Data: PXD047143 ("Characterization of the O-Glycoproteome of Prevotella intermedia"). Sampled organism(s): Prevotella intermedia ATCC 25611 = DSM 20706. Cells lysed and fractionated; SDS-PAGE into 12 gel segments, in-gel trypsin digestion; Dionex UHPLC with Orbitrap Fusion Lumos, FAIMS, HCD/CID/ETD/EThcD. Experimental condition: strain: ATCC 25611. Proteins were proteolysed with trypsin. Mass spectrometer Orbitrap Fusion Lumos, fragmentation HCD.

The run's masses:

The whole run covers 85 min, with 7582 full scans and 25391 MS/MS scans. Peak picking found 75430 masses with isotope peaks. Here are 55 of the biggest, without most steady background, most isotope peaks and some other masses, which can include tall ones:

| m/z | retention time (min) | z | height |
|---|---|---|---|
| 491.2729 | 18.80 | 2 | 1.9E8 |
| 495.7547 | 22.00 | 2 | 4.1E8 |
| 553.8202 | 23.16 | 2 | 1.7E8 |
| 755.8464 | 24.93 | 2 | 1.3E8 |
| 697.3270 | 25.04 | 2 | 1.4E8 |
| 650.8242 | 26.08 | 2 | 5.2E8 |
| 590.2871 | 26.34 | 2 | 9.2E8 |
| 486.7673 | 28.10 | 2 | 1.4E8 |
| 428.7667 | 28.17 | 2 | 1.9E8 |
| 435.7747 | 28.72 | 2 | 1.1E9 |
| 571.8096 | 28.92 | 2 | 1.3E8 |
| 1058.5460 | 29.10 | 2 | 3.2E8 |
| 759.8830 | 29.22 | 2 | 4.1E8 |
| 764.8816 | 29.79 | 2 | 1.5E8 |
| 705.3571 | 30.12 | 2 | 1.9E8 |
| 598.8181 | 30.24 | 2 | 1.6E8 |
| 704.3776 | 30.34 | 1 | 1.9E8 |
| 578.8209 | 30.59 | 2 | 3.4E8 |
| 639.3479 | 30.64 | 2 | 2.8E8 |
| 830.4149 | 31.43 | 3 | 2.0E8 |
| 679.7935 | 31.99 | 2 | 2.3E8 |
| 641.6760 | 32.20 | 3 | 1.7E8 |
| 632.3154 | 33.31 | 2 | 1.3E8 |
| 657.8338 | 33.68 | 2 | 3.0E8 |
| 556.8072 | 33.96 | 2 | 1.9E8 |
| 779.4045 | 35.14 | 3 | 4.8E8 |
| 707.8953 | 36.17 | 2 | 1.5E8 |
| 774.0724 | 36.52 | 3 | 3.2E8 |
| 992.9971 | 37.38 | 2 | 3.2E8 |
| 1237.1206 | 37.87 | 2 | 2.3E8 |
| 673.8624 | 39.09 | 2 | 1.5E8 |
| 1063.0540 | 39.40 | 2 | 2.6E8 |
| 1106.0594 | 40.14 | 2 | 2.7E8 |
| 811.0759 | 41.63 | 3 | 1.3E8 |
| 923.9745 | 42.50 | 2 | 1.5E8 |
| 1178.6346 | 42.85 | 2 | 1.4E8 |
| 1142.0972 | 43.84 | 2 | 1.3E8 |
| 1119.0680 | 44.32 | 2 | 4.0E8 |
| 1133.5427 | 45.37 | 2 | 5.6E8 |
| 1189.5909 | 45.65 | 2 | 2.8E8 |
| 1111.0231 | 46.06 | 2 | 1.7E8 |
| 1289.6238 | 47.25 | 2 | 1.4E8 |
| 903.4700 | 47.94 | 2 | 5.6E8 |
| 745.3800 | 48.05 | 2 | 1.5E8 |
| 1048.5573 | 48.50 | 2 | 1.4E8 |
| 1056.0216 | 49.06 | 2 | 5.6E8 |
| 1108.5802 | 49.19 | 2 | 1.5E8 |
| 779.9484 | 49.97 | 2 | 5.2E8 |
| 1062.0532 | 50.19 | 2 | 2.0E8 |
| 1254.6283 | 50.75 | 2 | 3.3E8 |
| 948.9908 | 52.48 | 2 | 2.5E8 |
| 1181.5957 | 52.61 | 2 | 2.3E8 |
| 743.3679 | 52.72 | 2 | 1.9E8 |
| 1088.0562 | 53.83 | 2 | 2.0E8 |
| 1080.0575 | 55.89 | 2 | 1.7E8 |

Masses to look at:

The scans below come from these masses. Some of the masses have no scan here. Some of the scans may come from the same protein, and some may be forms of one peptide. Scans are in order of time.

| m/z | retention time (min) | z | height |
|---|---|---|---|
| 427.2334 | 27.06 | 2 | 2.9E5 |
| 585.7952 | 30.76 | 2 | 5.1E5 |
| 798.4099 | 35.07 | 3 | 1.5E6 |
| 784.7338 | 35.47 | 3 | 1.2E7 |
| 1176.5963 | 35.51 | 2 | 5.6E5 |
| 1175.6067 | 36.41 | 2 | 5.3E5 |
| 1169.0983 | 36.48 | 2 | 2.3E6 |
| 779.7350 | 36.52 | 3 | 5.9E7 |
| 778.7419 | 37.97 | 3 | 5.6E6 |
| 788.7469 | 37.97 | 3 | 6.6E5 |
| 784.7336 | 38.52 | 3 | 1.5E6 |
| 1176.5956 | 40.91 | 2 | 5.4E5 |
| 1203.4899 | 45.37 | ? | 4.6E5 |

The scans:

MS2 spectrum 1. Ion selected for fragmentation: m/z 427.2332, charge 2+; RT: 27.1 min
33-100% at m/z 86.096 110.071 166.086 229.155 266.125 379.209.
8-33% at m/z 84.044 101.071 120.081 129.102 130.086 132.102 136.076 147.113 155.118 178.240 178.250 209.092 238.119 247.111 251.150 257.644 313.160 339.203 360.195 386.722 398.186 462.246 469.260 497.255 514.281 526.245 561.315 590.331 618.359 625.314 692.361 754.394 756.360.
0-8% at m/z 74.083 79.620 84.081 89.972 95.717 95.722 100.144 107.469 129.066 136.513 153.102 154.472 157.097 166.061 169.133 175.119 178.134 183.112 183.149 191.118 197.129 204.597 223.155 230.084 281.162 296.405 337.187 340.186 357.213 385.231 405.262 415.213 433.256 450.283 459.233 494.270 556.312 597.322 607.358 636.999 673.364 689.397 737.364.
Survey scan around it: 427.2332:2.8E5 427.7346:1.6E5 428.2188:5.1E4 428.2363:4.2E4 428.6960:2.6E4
Matched peaks:
y1	132.10
y2	229.16
y3	357.21
y4	494.27
y5	607.36
y6	754.39
b2	247.11
b3	360.20
b4	497.26
b5	625.31
b5++	313.16
y3-H2O	339.20
y3-NH3	340.19
y5-NH3	590.33
y6-NH3	737.36
b2-CH4SO	183.11
b4-CH4SO	433.26
b5-CH4SO	561.32
a4	469.26
a5	597.32
internal-IHQ	379.21
internal-M[Oxidation]IH	398.19
internal-M[Oxidation]IHQ	526.25
imm. Q-NH3	84.04
imm. L/I	86.10
imm. Q	101.07
imm. H	110.07
Best match: VM[Oxidation]IHQPL (0.99)
Protein: ATP-dependent Clp protease proteolytic subunit (clpP, A0A1P8JMP6)

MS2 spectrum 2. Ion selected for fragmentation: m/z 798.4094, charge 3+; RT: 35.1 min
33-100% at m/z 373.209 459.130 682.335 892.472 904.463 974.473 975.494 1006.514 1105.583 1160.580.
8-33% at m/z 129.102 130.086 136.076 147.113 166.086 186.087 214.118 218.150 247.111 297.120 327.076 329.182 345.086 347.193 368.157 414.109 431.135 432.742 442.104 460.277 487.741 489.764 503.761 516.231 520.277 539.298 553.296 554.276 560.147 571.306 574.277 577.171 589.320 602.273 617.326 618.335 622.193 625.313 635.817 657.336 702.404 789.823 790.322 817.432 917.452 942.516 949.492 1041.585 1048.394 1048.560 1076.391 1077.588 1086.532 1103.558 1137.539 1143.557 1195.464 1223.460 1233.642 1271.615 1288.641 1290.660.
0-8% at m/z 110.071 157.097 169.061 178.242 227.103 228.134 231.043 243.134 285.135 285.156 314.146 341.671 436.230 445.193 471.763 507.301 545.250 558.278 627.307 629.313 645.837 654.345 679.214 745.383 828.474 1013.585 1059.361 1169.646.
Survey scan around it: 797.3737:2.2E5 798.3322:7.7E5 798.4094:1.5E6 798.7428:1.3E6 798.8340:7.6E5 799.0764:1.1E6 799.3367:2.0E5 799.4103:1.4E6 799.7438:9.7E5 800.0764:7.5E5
Matched peaks:
y1	147.11
y2	218.15
y3	347.19
y4	460.28
y5	589.32
y6	702.40
y7	817.43
y8	904.46
y9	975.49
y10	1103.56
y11	1160.58
y12	1288.64
b2	247.11
b4	554.28
b5	682.34
b5++	341.67
b7	892.47
b8	949.49
b9	1006.51
b9++	503.76
b10	1105.58
b10++	553.30
b11	1233.64
b11++	617.33
b12	1290.66
b12++	645.84
b14++	745.38
y1-H2O	129.10
y1-NH3	130.09
y3-H2O	329.18
y5-H2O	571.31
y10-NH3	1086.53
y11-NH3	1143.56
y12-NH3	1271.62
y12-H2O++	635.82
b5-CH4SO	618.34
b7-CH4SO	828.47
b9-CH4SO	942.52
b10-CH4SO	1041.59
b11-CH4SO	1169.65
a10	1077.59
internal-GV	157.10
internal-QG	186.09
internal-GGV	214.12
internal-VQ	228.13
internal-IE	243.13
internal-GVQ	285.16
internal-QGQ	314.15
internal-IH[Carbamidomethyl]Q	436.23
internal-SDIE	445.19
imm. H	110.07
Best match: VM[Oxidation]IH[Carbamidomethyl]QPLGGVQGQASDIEIEAK (0.70)
Protein: ATP-dependent Clp protease proteolytic subunit (clpP, A0A1P8JMP6), if the peptide is right

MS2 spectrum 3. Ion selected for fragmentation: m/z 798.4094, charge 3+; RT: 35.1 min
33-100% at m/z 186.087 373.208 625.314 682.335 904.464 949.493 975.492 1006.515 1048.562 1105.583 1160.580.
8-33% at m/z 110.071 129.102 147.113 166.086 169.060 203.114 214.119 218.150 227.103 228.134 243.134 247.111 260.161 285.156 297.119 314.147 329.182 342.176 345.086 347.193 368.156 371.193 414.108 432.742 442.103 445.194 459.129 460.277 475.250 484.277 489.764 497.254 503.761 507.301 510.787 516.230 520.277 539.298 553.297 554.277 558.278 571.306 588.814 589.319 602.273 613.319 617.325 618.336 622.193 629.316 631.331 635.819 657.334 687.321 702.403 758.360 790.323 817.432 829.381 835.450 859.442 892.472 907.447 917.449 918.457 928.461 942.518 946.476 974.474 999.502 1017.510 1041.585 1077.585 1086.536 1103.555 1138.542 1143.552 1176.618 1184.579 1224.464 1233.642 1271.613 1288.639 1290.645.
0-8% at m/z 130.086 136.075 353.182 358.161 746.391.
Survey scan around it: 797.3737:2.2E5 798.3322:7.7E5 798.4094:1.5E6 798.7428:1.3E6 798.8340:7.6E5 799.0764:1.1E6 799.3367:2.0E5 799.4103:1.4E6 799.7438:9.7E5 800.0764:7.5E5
Matched peaks:
y1	147.11
y2	218.15
y3	347.19
y4	460.28
y5	589.32
y6	702.40
y7	817.43
y8	904.46
y9	975.49
y10	1103.56
y11	1160.58
y12	1288.64
y19++	1017.51
b2	247.11
b4	554.28
b5	682.34
b7	892.47
b8	949.49
b8++	475.25
b9	1006.52
b9++	503.76
b10	1105.58
b10++	553.30
b11	1233.64
b11++	617.33
y1-H2O	129.10
y1-NH3	130.09
y3-H2O	329.18
y5-H2O	571.31
y10-NH3	1086.54
y11-NH3	1143.55
y12-NH3	1271.61
y12-H2O++	635.82
b5-CH4SO	618.34
b9-CH4SO	942.52
b10-CH4SO	1041.59
a10	1077.59
internal-QG	186.09
internal-GGV	214.12
internal-VQ	228.13
internal-IE	243.13
internal-GVQ	285.16
internal-QGQ	314.15
internal-GGVQ	342.18
internal-DIE	358.16
internal-SDIE	445.19
imm. H	110.07
Best match: VM[Oxidation]IH[Carbamidomethyl]QPLGGVQGQASDIEIEAK (0.70)
Protein: ATP-dependent Clp protease proteolytic subunit (clpP, A0A1P8JMP6), if the peptide is right

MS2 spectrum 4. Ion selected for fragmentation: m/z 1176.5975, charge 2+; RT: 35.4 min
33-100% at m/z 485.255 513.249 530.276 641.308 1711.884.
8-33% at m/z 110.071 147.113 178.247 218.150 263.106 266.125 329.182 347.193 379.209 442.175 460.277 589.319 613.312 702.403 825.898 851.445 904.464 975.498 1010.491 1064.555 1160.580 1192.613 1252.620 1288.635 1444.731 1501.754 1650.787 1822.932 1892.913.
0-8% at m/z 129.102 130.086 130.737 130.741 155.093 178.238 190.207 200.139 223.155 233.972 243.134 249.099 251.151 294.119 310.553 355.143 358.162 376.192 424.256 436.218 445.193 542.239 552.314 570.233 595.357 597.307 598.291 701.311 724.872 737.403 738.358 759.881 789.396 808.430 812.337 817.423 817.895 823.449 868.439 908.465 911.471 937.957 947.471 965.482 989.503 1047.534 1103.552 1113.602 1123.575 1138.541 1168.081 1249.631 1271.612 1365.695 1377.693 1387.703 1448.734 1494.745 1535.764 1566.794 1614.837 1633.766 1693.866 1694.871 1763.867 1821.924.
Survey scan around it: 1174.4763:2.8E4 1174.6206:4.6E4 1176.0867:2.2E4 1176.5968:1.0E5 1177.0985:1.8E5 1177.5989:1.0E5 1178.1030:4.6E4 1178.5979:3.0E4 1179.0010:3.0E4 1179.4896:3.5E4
Matched peaks:
y1	147.11
y2	218.15
y3	347.19
y4	460.28
y5	589.32
y6	702.40
y7	817.42
y8	904.46
y9	975.50
y10	1103.55
y11	1160.58
y12	1288.64
y13	1387.70
y14	1444.73
y15	1501.75
y16	1614.84
y17	1711.88
b2	263.11
b3	376.19
b4	513.25
b5	641.31
b6	738.36
b7	851.45
b8	908.47
b9	965.48
b10	1064.56
b11	1192.61
b12	1249.63
b13	1377.69
b14	1448.73
b14++	724.87
b15	1535.76
b16	1650.79
b16++	825.90
b17	1763.87
b18	1892.91
y1-H2O	129.10
y1-NH3	130.09
y2-H2O	200.14
y3-H2O	329.18
y12-NH3	1271.61
y17-H2O	1693.87
y17-NH3	1694.87
y18-H2O	1821.92
y18-NH3	1822.93
y18-H2O++	911.47
b9-H2O	947.47
b10-NH3	1047.53
b16-NH3	1633.77
b18-H2O++	937.96
a4	485.26
a5	613.31
a7	823.45
precursor-NH3++	1168.08
internal-IH-CO	223.16
internal-IE	243.13
internal-IH	251.15
internal-HQ	266.13
internal-DIE	358.16
internal-IHQ	379.21
internal-PLGGV	424.26
internal-SDIE	445.19
internal-M[Dioxidation]IHQ	542.24
internal-PLGGVQ	552.31
imm. H	110.07
Best match: VM[Dioxidation]IHQPLGGVQGQASDIEIEAK (0.90)
Protein: ATP-dependent Clp protease proteolytic subunit (clpP, A0A1P8JMP6)

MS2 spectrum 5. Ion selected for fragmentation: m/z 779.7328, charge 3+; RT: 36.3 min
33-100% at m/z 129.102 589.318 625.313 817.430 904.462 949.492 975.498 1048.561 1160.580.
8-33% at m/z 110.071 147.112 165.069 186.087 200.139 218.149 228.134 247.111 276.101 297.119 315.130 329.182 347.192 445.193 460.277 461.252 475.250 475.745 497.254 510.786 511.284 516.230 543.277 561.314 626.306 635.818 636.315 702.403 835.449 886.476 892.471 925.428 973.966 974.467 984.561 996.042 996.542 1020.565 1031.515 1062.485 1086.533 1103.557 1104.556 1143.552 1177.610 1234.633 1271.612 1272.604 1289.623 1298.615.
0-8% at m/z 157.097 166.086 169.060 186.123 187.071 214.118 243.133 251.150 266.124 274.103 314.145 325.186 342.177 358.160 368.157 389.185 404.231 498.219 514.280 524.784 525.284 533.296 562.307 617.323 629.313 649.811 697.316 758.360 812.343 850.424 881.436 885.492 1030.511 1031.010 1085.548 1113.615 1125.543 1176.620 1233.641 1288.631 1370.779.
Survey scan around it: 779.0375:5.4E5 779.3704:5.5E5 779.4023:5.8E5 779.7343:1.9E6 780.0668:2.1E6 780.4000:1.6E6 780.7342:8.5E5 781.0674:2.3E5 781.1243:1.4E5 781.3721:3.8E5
Matched peaks:
y1	147.11
y2	218.15
y3	347.19
y4	460.28
y5	589.32
y6	702.40
y7	817.43
y8	904.46
y9	975.50
y10	1103.56
y11	1160.58
y12	1288.63
b2	247.11
b4	497.25
b5	625.31
b7	835.45
b8	892.47
b9	949.49
b9++	475.25
b10	1048.56
b10++	524.78
b11	1176.62
b12	1233.64
b12++	617.32
y1-H2O	129.10
y2-H2O	200.14
y3-H2O	329.18
y10-H2O	1085.55
y10-NH3	1086.53
y10-H2O++	543.28
y11-NH3	1143.55
y12-NH3	1271.61
y12-H2O++	635.82
y12-NH3++	636.32
b5-CH4SO	561.31
b9-CH4SO	885.49
b10-CH4SO	984.56
a10	1020.57
internal-GV	157.10
internal-QG	186.09
internal-GGV	214.12
internal-VQ	228.13
internal-IE	243.13
internal-IH	251.15
internal-HQ	266.12
internal-ASD	274.10
internal-QGQ	314.15
internal-PLGG	325.19
internal-GGVQ	342.18
internal-DIE	358.16
internal-SDIE	445.19
imm. H	110.07
b10++ 13C	525.28
y10 13C	1104.56
y12-NH3 13C	1272.60
Best match: VM[Oxidation]IHQPLGGVQGQASDIEIEAK picked at isotope +1 (0.90)
Protein: ATP-dependent Clp protease proteolytic subunit (clpP, A0A1P8JMP6)

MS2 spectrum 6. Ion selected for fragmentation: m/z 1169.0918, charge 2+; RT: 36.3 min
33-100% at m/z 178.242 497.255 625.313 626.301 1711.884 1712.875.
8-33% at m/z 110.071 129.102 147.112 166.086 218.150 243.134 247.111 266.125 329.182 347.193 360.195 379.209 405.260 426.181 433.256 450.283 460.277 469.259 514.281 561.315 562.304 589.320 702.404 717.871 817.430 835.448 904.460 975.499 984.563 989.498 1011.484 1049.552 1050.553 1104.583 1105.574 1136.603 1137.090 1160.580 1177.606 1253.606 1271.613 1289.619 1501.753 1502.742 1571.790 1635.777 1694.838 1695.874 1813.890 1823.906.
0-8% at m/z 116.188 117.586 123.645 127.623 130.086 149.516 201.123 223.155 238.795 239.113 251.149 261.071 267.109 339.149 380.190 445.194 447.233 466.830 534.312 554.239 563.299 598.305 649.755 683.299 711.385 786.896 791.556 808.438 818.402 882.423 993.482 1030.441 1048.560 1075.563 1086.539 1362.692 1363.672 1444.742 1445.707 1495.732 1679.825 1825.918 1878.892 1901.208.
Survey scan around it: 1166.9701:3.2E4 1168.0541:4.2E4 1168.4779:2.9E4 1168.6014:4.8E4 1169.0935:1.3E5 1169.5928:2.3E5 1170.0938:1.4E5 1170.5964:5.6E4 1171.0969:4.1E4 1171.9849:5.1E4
Against scan 1, this peptide measures about 1483.72 Da heavier. Recurring here: that scan's b2, b3, b4 and b5. Shifted by that mass: scan 1's y2 to 1712.88 (y17 here).
Matched peaks:
y1	147.11
y2	218.15
y3	347.19
y4	460.28
y5	589.32
y6	702.40
y7	817.43
y8	904.46
y9	975.50
y11	1160.58
y12	1289.62
y14	1445.71
y15	1502.74
y17	1712.88
y19++	989.50
b2	247.11
b3	360.20
b4	497.26
b5	625.31
b7	835.45
b10	1048.56
b11	1177.61
b13	1362.69
b16	1635.78
y1-H2O	129.10
y1-NH3	130.09
y2-NH3	201.12
y3-H2O	329.18
y10-NH3	1086.54
y12-H2O	1271.61
y18-NH3	1823.91
b4-CH4SO	433.26
b5-CH4SO	561.32
b10-CH4SO	984.56
b16-CH4SO	1571.79
a4	469.26
precursor-CH4SO++	1137.09
internal-IH-CO	223.16
internal-IE	243.13
internal-IH	251.15
internal-HQ	266.13
internal-IHQ	379.21
internal-SDIE	445.19
imm. H	110.07
Best match: VM[Oxidation]IHQPLGGVQ[Deamidated]GQASDIEIEAK (0.99)
Protein: ATP-dependent Clp protease proteolytic subunit (clpP, A0A1P8JMP6)

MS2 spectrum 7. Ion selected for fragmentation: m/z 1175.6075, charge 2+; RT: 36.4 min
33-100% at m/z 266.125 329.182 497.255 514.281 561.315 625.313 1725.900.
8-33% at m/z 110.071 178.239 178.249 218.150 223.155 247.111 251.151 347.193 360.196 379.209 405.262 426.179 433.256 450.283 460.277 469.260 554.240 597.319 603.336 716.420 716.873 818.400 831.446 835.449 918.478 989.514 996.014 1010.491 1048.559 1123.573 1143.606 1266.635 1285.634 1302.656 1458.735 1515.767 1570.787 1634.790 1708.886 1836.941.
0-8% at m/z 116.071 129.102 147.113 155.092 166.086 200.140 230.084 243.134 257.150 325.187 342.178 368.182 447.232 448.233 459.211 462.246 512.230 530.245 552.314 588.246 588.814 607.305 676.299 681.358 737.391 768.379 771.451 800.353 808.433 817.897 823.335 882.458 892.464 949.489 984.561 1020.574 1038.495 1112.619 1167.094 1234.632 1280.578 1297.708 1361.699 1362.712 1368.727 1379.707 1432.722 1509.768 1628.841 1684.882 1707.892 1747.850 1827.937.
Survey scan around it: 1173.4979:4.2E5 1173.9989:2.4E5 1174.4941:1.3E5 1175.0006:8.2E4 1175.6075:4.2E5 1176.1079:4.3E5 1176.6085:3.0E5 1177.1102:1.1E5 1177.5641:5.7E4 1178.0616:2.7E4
Compared with scan 6, this peptide measures about 13.03 Da heavier. The peaks in common include that scan's b4, b5, b7, b10, y1, y2, y3 and y4. Moved by the same mass, divided by the ion's charge: that scan's y12 to 1302.66, y14 to 1458.74, y15 to 1515.77, y17 to 1725.90, y19++ to 996.01.
Matched peaks:
y1	147.11
y2	218.15
y3	347.19
y4	460.28
y5	603.34
y6	716.42
y7	831.45
y8	918.48
y9	989.51
y12	1302.66
y14	1458.74
y15	1515.77
y16	1628.84
y17	1725.90
y19++	996.01
b2	247.11
b3	360.20
b4	497.26
b5	625.31
b7	835.45
b8	892.46
b9	949.49
b10	1048.56
b11++	588.81
b13	1361.70
b13++	681.36
b14++	716.87
b16	1634.79
b16++	817.90
y1-H2O	129.10
y2-H2O	200.14
y3-H2O	329.18
y12-NH3	1285.63
y17-H2O	1707.89
y17-NH3	1708.89
y18-NH3	1836.94
b4-CH4SO	433.26
b5-CH4SO	561.32
b5-H2O	607.31
b7-CH4SO	771.45
b10-CH4SO	984.56
b11-CH4SO	1112.62
b13-CH4SO	1297.71
b16-CH4SO	1570.79
a4	469.26
a5	597.32
precursor-CH4SO++	1143.61
precursor-NH3++	1167.09
internal-IH-CO	223.16
internal-IE	243.13
internal-IH	251.15
internal-IE[Methyl]	257.15
internal-HQ	266.13
internal-PLGG	325.19
internal-GGVQ	342.18
internal-IHQ	379.21
internal-SDIE[Methyl]	459.21
internal-PLGGVQ	552.31
imm. H	110.07
b16++ 13C	818.40
b13 13C	1362.71
Best match: VM[Oxidation]IHQPLGGVQGQASDIE[Methyl]IEAK (0.90)
Protein: ATP-dependent Clp protease proteolytic subunit (clpP, A0A1P8JMP6)

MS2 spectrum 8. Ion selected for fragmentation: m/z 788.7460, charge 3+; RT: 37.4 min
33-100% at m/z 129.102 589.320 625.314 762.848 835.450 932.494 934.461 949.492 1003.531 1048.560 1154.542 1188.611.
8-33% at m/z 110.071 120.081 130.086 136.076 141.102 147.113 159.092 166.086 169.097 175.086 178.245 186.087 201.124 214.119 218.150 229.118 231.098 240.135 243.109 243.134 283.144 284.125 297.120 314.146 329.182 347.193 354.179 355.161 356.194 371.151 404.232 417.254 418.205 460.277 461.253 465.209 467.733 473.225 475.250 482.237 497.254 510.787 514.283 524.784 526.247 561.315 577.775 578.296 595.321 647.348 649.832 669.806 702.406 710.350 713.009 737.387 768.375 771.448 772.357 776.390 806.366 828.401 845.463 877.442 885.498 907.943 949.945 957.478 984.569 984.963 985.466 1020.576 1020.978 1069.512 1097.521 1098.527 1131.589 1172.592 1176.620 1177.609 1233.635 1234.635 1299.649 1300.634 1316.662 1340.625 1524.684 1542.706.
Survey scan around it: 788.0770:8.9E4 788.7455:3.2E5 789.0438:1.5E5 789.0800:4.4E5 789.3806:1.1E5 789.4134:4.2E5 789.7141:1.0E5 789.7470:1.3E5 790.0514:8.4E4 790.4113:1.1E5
Matched peaks: nothing assigned
Best match: none found

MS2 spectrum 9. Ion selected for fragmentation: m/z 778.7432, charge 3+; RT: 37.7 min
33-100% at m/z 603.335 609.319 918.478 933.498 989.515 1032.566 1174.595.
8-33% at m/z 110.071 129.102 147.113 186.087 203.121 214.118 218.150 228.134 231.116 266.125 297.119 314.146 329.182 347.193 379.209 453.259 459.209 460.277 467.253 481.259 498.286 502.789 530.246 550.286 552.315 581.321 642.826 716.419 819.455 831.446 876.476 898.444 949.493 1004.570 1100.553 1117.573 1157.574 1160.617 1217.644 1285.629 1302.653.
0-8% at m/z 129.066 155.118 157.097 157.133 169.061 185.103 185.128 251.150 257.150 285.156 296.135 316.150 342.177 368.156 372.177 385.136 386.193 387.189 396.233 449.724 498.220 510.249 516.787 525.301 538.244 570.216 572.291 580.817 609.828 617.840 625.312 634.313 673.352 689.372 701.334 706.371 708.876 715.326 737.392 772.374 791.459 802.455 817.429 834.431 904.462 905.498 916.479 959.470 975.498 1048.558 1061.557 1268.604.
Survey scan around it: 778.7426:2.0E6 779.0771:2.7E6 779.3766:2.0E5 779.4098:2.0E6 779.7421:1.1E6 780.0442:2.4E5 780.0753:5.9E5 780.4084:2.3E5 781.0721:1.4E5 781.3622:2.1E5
Compared with scan 7, this peptide measures about 15.99 Da lighter. The peaks in common include that scan's y3, y4, y5, y6, y7, y8, y9 and y12. Shifted by that mass: scan 7's b2 to 231.12, b4 to 481.26, b5 to 609.32, b7 to 819.46, b8 to 876.48.
Matched peaks:
y1	147.11
y2	218.15
y3	347.19
y4	460.28
y5	603.34
y6	716.42
y7	831.45
y8	918.48
y9	989.52
y10	1117.57
y11	1174.60
y12	1302.65
b2	231.12
b4	481.26
b5	609.32
b6	706.37
b7	819.46
b8	876.48
b9	933.50
b9++	467.25
b10	1032.57
b10++	516.79
b11	1160.62
b11++	580.82
b12	1217.64
b13++	673.35
b14++	708.88
y1-H2O	129.10
y3-H2O	329.18
y10-NH3	1100.55
y10-H2O++	550.29
y11-NH3	1157.57
y12-NH3	1285.63
y12-H2O++	642.83
b9-NH3	916.48
a2	203.12
a5	581.32
a7	791.46
a9	905.50
a10	1004.57
internal-GV	157.10
internal-QG	186.09
internal-GGV	214.12
internal-VQ	228.13
internal-IH	251.15
internal-IE[Methyl]	257.15
internal-HQ	266.13
internal-GVQ	285.16
internal-QGQ	314.15
internal-SDI	316.15
internal-GGVQ	342.18
internal-DIE[Methyl]	372.18
internal-IHQ	379.21
internal-E[Methyl]IE	386.19
internal-ASDI	387.19
internal-SDIE[Methyl]	459.21
internal-MIHQ	510.25
internal-PLGGVQ	552.32
imm. H	110.07
Best match: VMIHQPLGGVQGQASDIE[Methyl]IEAK (0.90)
Protein: ATP-dependent Clp protease proteolytic subunit (clpP, A0A1P8JMP6)

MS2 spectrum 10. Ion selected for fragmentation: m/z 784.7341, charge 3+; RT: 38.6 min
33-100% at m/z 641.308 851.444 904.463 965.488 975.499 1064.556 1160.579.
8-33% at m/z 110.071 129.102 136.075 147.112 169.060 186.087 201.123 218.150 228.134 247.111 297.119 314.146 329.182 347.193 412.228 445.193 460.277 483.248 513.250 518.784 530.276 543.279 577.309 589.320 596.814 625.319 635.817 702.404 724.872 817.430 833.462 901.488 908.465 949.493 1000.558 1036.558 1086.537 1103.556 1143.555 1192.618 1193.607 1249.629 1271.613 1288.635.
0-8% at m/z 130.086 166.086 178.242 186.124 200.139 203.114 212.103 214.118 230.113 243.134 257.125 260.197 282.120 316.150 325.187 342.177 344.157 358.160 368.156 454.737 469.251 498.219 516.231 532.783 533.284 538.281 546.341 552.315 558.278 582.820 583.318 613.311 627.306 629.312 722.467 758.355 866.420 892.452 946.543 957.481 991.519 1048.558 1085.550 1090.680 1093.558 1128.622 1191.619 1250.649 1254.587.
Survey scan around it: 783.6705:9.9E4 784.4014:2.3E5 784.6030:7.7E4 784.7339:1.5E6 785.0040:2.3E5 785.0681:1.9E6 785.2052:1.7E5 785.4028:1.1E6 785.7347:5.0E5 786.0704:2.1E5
Relative to scan 7, the neutral mass is about 1.98 Da heavier. The peaks in common include that scan's b2, y1, y2, y3 and y4.
Matched peaks:
y1	147.11
y2	218.15
y3	347.19
y4	460.28
y5	589.32
y6	702.40
y7	817.43
y8	904.46
y9	975.50
y10	1103.56
y11	1160.58
y12	1288.64
b2	247.11
b4	513.25
b5	641.31
b7	851.44
b8	908.47
b8++	454.74
b9	965.49
b9++	483.25
b10	1064.56
b10++	532.78
b11	1192.62
b11++	596.81
b12	1249.63
b12++	625.32
b14++	724.87
y1-H2O	129.10
y1-NH3	130.09
y2-H2O	200.14
y2-NH3	201.12
y3-H2O	329.18
y9-H2O	957.48
y10-H2O	1085.55
y10-NH3	1086.54
y10-H2O++	543.28
y11-NH3	1143.56
y12-NH3	1271.61
y12-H2O++	635.82
b5-CH4SO	577.31
b9-CH4SO	901.49
b10-CH4SO	1000.56
b11-CH4SO	1128.62
a5	613.31
a10	1036.56
internal-QG	186.09
internal-GGV	214.12
internal-VQ	228.13
internal-IE	243.13
internal-GQA	257.13
internal-H[Oxidation]Q	282.12
internal-QGQ	314.15
internal-SDI	316.15
internal-PLGG	325.19
internal-GGVQ	342.18
internal-GQAS	344.16
internal-DIE	358.16
internal-SDIE	445.19
internal-PLGGVQ	552.32
imm. H	110.07
b10++ 13C	533.28
Best match: VM[Oxidation]IH[Oxidation]QPLGGVQGQASDIEIEAK (0.75)
Protein: ATP-dependent Clp protease proteolytic subunit (clpP, A0A1P8JMP6), if the peptide is right

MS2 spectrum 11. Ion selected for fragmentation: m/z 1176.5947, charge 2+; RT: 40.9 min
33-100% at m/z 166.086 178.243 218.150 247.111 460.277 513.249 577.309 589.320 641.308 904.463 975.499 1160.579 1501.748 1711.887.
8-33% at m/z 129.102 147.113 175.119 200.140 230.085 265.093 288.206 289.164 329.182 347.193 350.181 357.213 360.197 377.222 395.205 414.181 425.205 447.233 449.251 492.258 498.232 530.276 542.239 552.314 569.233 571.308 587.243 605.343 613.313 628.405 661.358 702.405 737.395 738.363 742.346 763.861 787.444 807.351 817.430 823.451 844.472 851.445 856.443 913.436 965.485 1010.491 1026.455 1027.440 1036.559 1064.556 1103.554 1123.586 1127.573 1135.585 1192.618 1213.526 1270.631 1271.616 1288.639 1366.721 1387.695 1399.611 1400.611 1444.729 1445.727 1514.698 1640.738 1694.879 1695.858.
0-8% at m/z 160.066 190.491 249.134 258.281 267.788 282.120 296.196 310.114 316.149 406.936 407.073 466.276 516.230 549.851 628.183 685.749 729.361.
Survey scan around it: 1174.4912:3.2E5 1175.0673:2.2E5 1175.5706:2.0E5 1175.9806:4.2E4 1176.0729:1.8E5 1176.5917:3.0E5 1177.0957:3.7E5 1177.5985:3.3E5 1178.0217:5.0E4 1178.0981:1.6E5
Relative to scan 7, the neutral mass is about 1.97 Da heavier. Recurring here: that scan's b2, b3, y1, y2, y3 and y4.
Matched peaks:
y1	147.11
y2	218.15
y3	347.19
y4	460.28
y5	589.32
y6	702.41
y7	817.43
y8	904.46
y9	975.50
y10	1103.55
y11	1160.58
y12	1288.64
y13	1387.70
y14	1444.73
y15	1501.75
y17	1711.89
y17++	856.44
b2	247.11
b3	360.20
b4	513.25
b5	641.31
b6	738.36
b7	851.45
b9	965.49
b10	1064.56
b11	1192.62
y1-H2O	129.10
y2-H2O	200.14
y3-H2O	329.18
y5-H2O	571.31
y12-H2O	1270.63
y12-NH3	1271.62
b3-CH4SO	296.20
b4-CH4SO	449.25
b5-CH4SO	577.31
b7-CH4SO	787.44
b8-CH4SO	844.47
a5	613.31
a7	823.45
a10	1036.56
internal-H[Oxidation]Q	282.12
internal-SDI	316.15
internal-IH[Oxidation]Q	395.21
internal-M[Oxidation]IH[Oxidation]	414.18
internal-IH[Oxidation]QP	492.26
internal-M[Oxidation]IH[Oxidation]Q	542.24
internal-PLGGVQ	552.31
y14 13C	1445.73
Best match: VM[Oxidation]IH[Oxidation]QPLGGVQGQASDIEIEAK (0.90)
Protein: ATP-dependent Clp protease proteolytic subunit (clpP, A0A1P8JMP6)

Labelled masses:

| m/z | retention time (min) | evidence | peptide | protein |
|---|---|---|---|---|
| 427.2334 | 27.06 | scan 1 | VM[Oxidation]IHQPL | clpP |
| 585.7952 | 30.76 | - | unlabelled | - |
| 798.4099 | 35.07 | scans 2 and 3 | VM[Oxidation]IH[Carbamidomethyl]QPLGGVQGQASDIEIEAK (uncertain) | clpP, if the peptide is right |
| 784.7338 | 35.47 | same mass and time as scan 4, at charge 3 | VM[Dioxidation]IHQPLGGVQGQASDIEIEAK | clpP |
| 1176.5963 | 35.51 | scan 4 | VM[Dioxidation]IHQPLGGVQGQASDIEIEAK | clpP |
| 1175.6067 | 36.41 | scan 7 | VM[Oxidation]IHQPLGGVQGQASDIE[Methyl]IEAK | clpP |
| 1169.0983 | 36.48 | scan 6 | VM[Oxidation]IHQPLGGVQ[Deamidated]GQASDIEIEAK | clpP |
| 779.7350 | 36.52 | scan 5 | VM[Oxidation]IHQPLGGVQGQASDIEIEAK picked at isotope +1 | clpP |
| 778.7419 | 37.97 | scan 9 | VMIHQPLGGVQGQASDIE[Methyl]IEAK | clpP |
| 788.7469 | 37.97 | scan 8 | unlabelled | - |
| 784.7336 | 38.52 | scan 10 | VM[Oxidation]IH[Oxidation]QPLGGVQGQASDIEIEAK (uncertain) | clpP, if the peptide is right |
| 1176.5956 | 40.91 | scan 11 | VM[Oxidation]IH[Oxidation]QPLGGVQGQASDIEIEAK | clpP |
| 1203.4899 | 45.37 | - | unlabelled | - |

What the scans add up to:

- Scans 1, 4, 5, 6, 7, 9 and 11: 2 peptides of ATP-dependent Clp protease proteolytic subunit (clpP, A0A1P8JMP6). These scans cover residues 147-168 of its 221 residues. Scans 2, 3 and 10 may belong here too.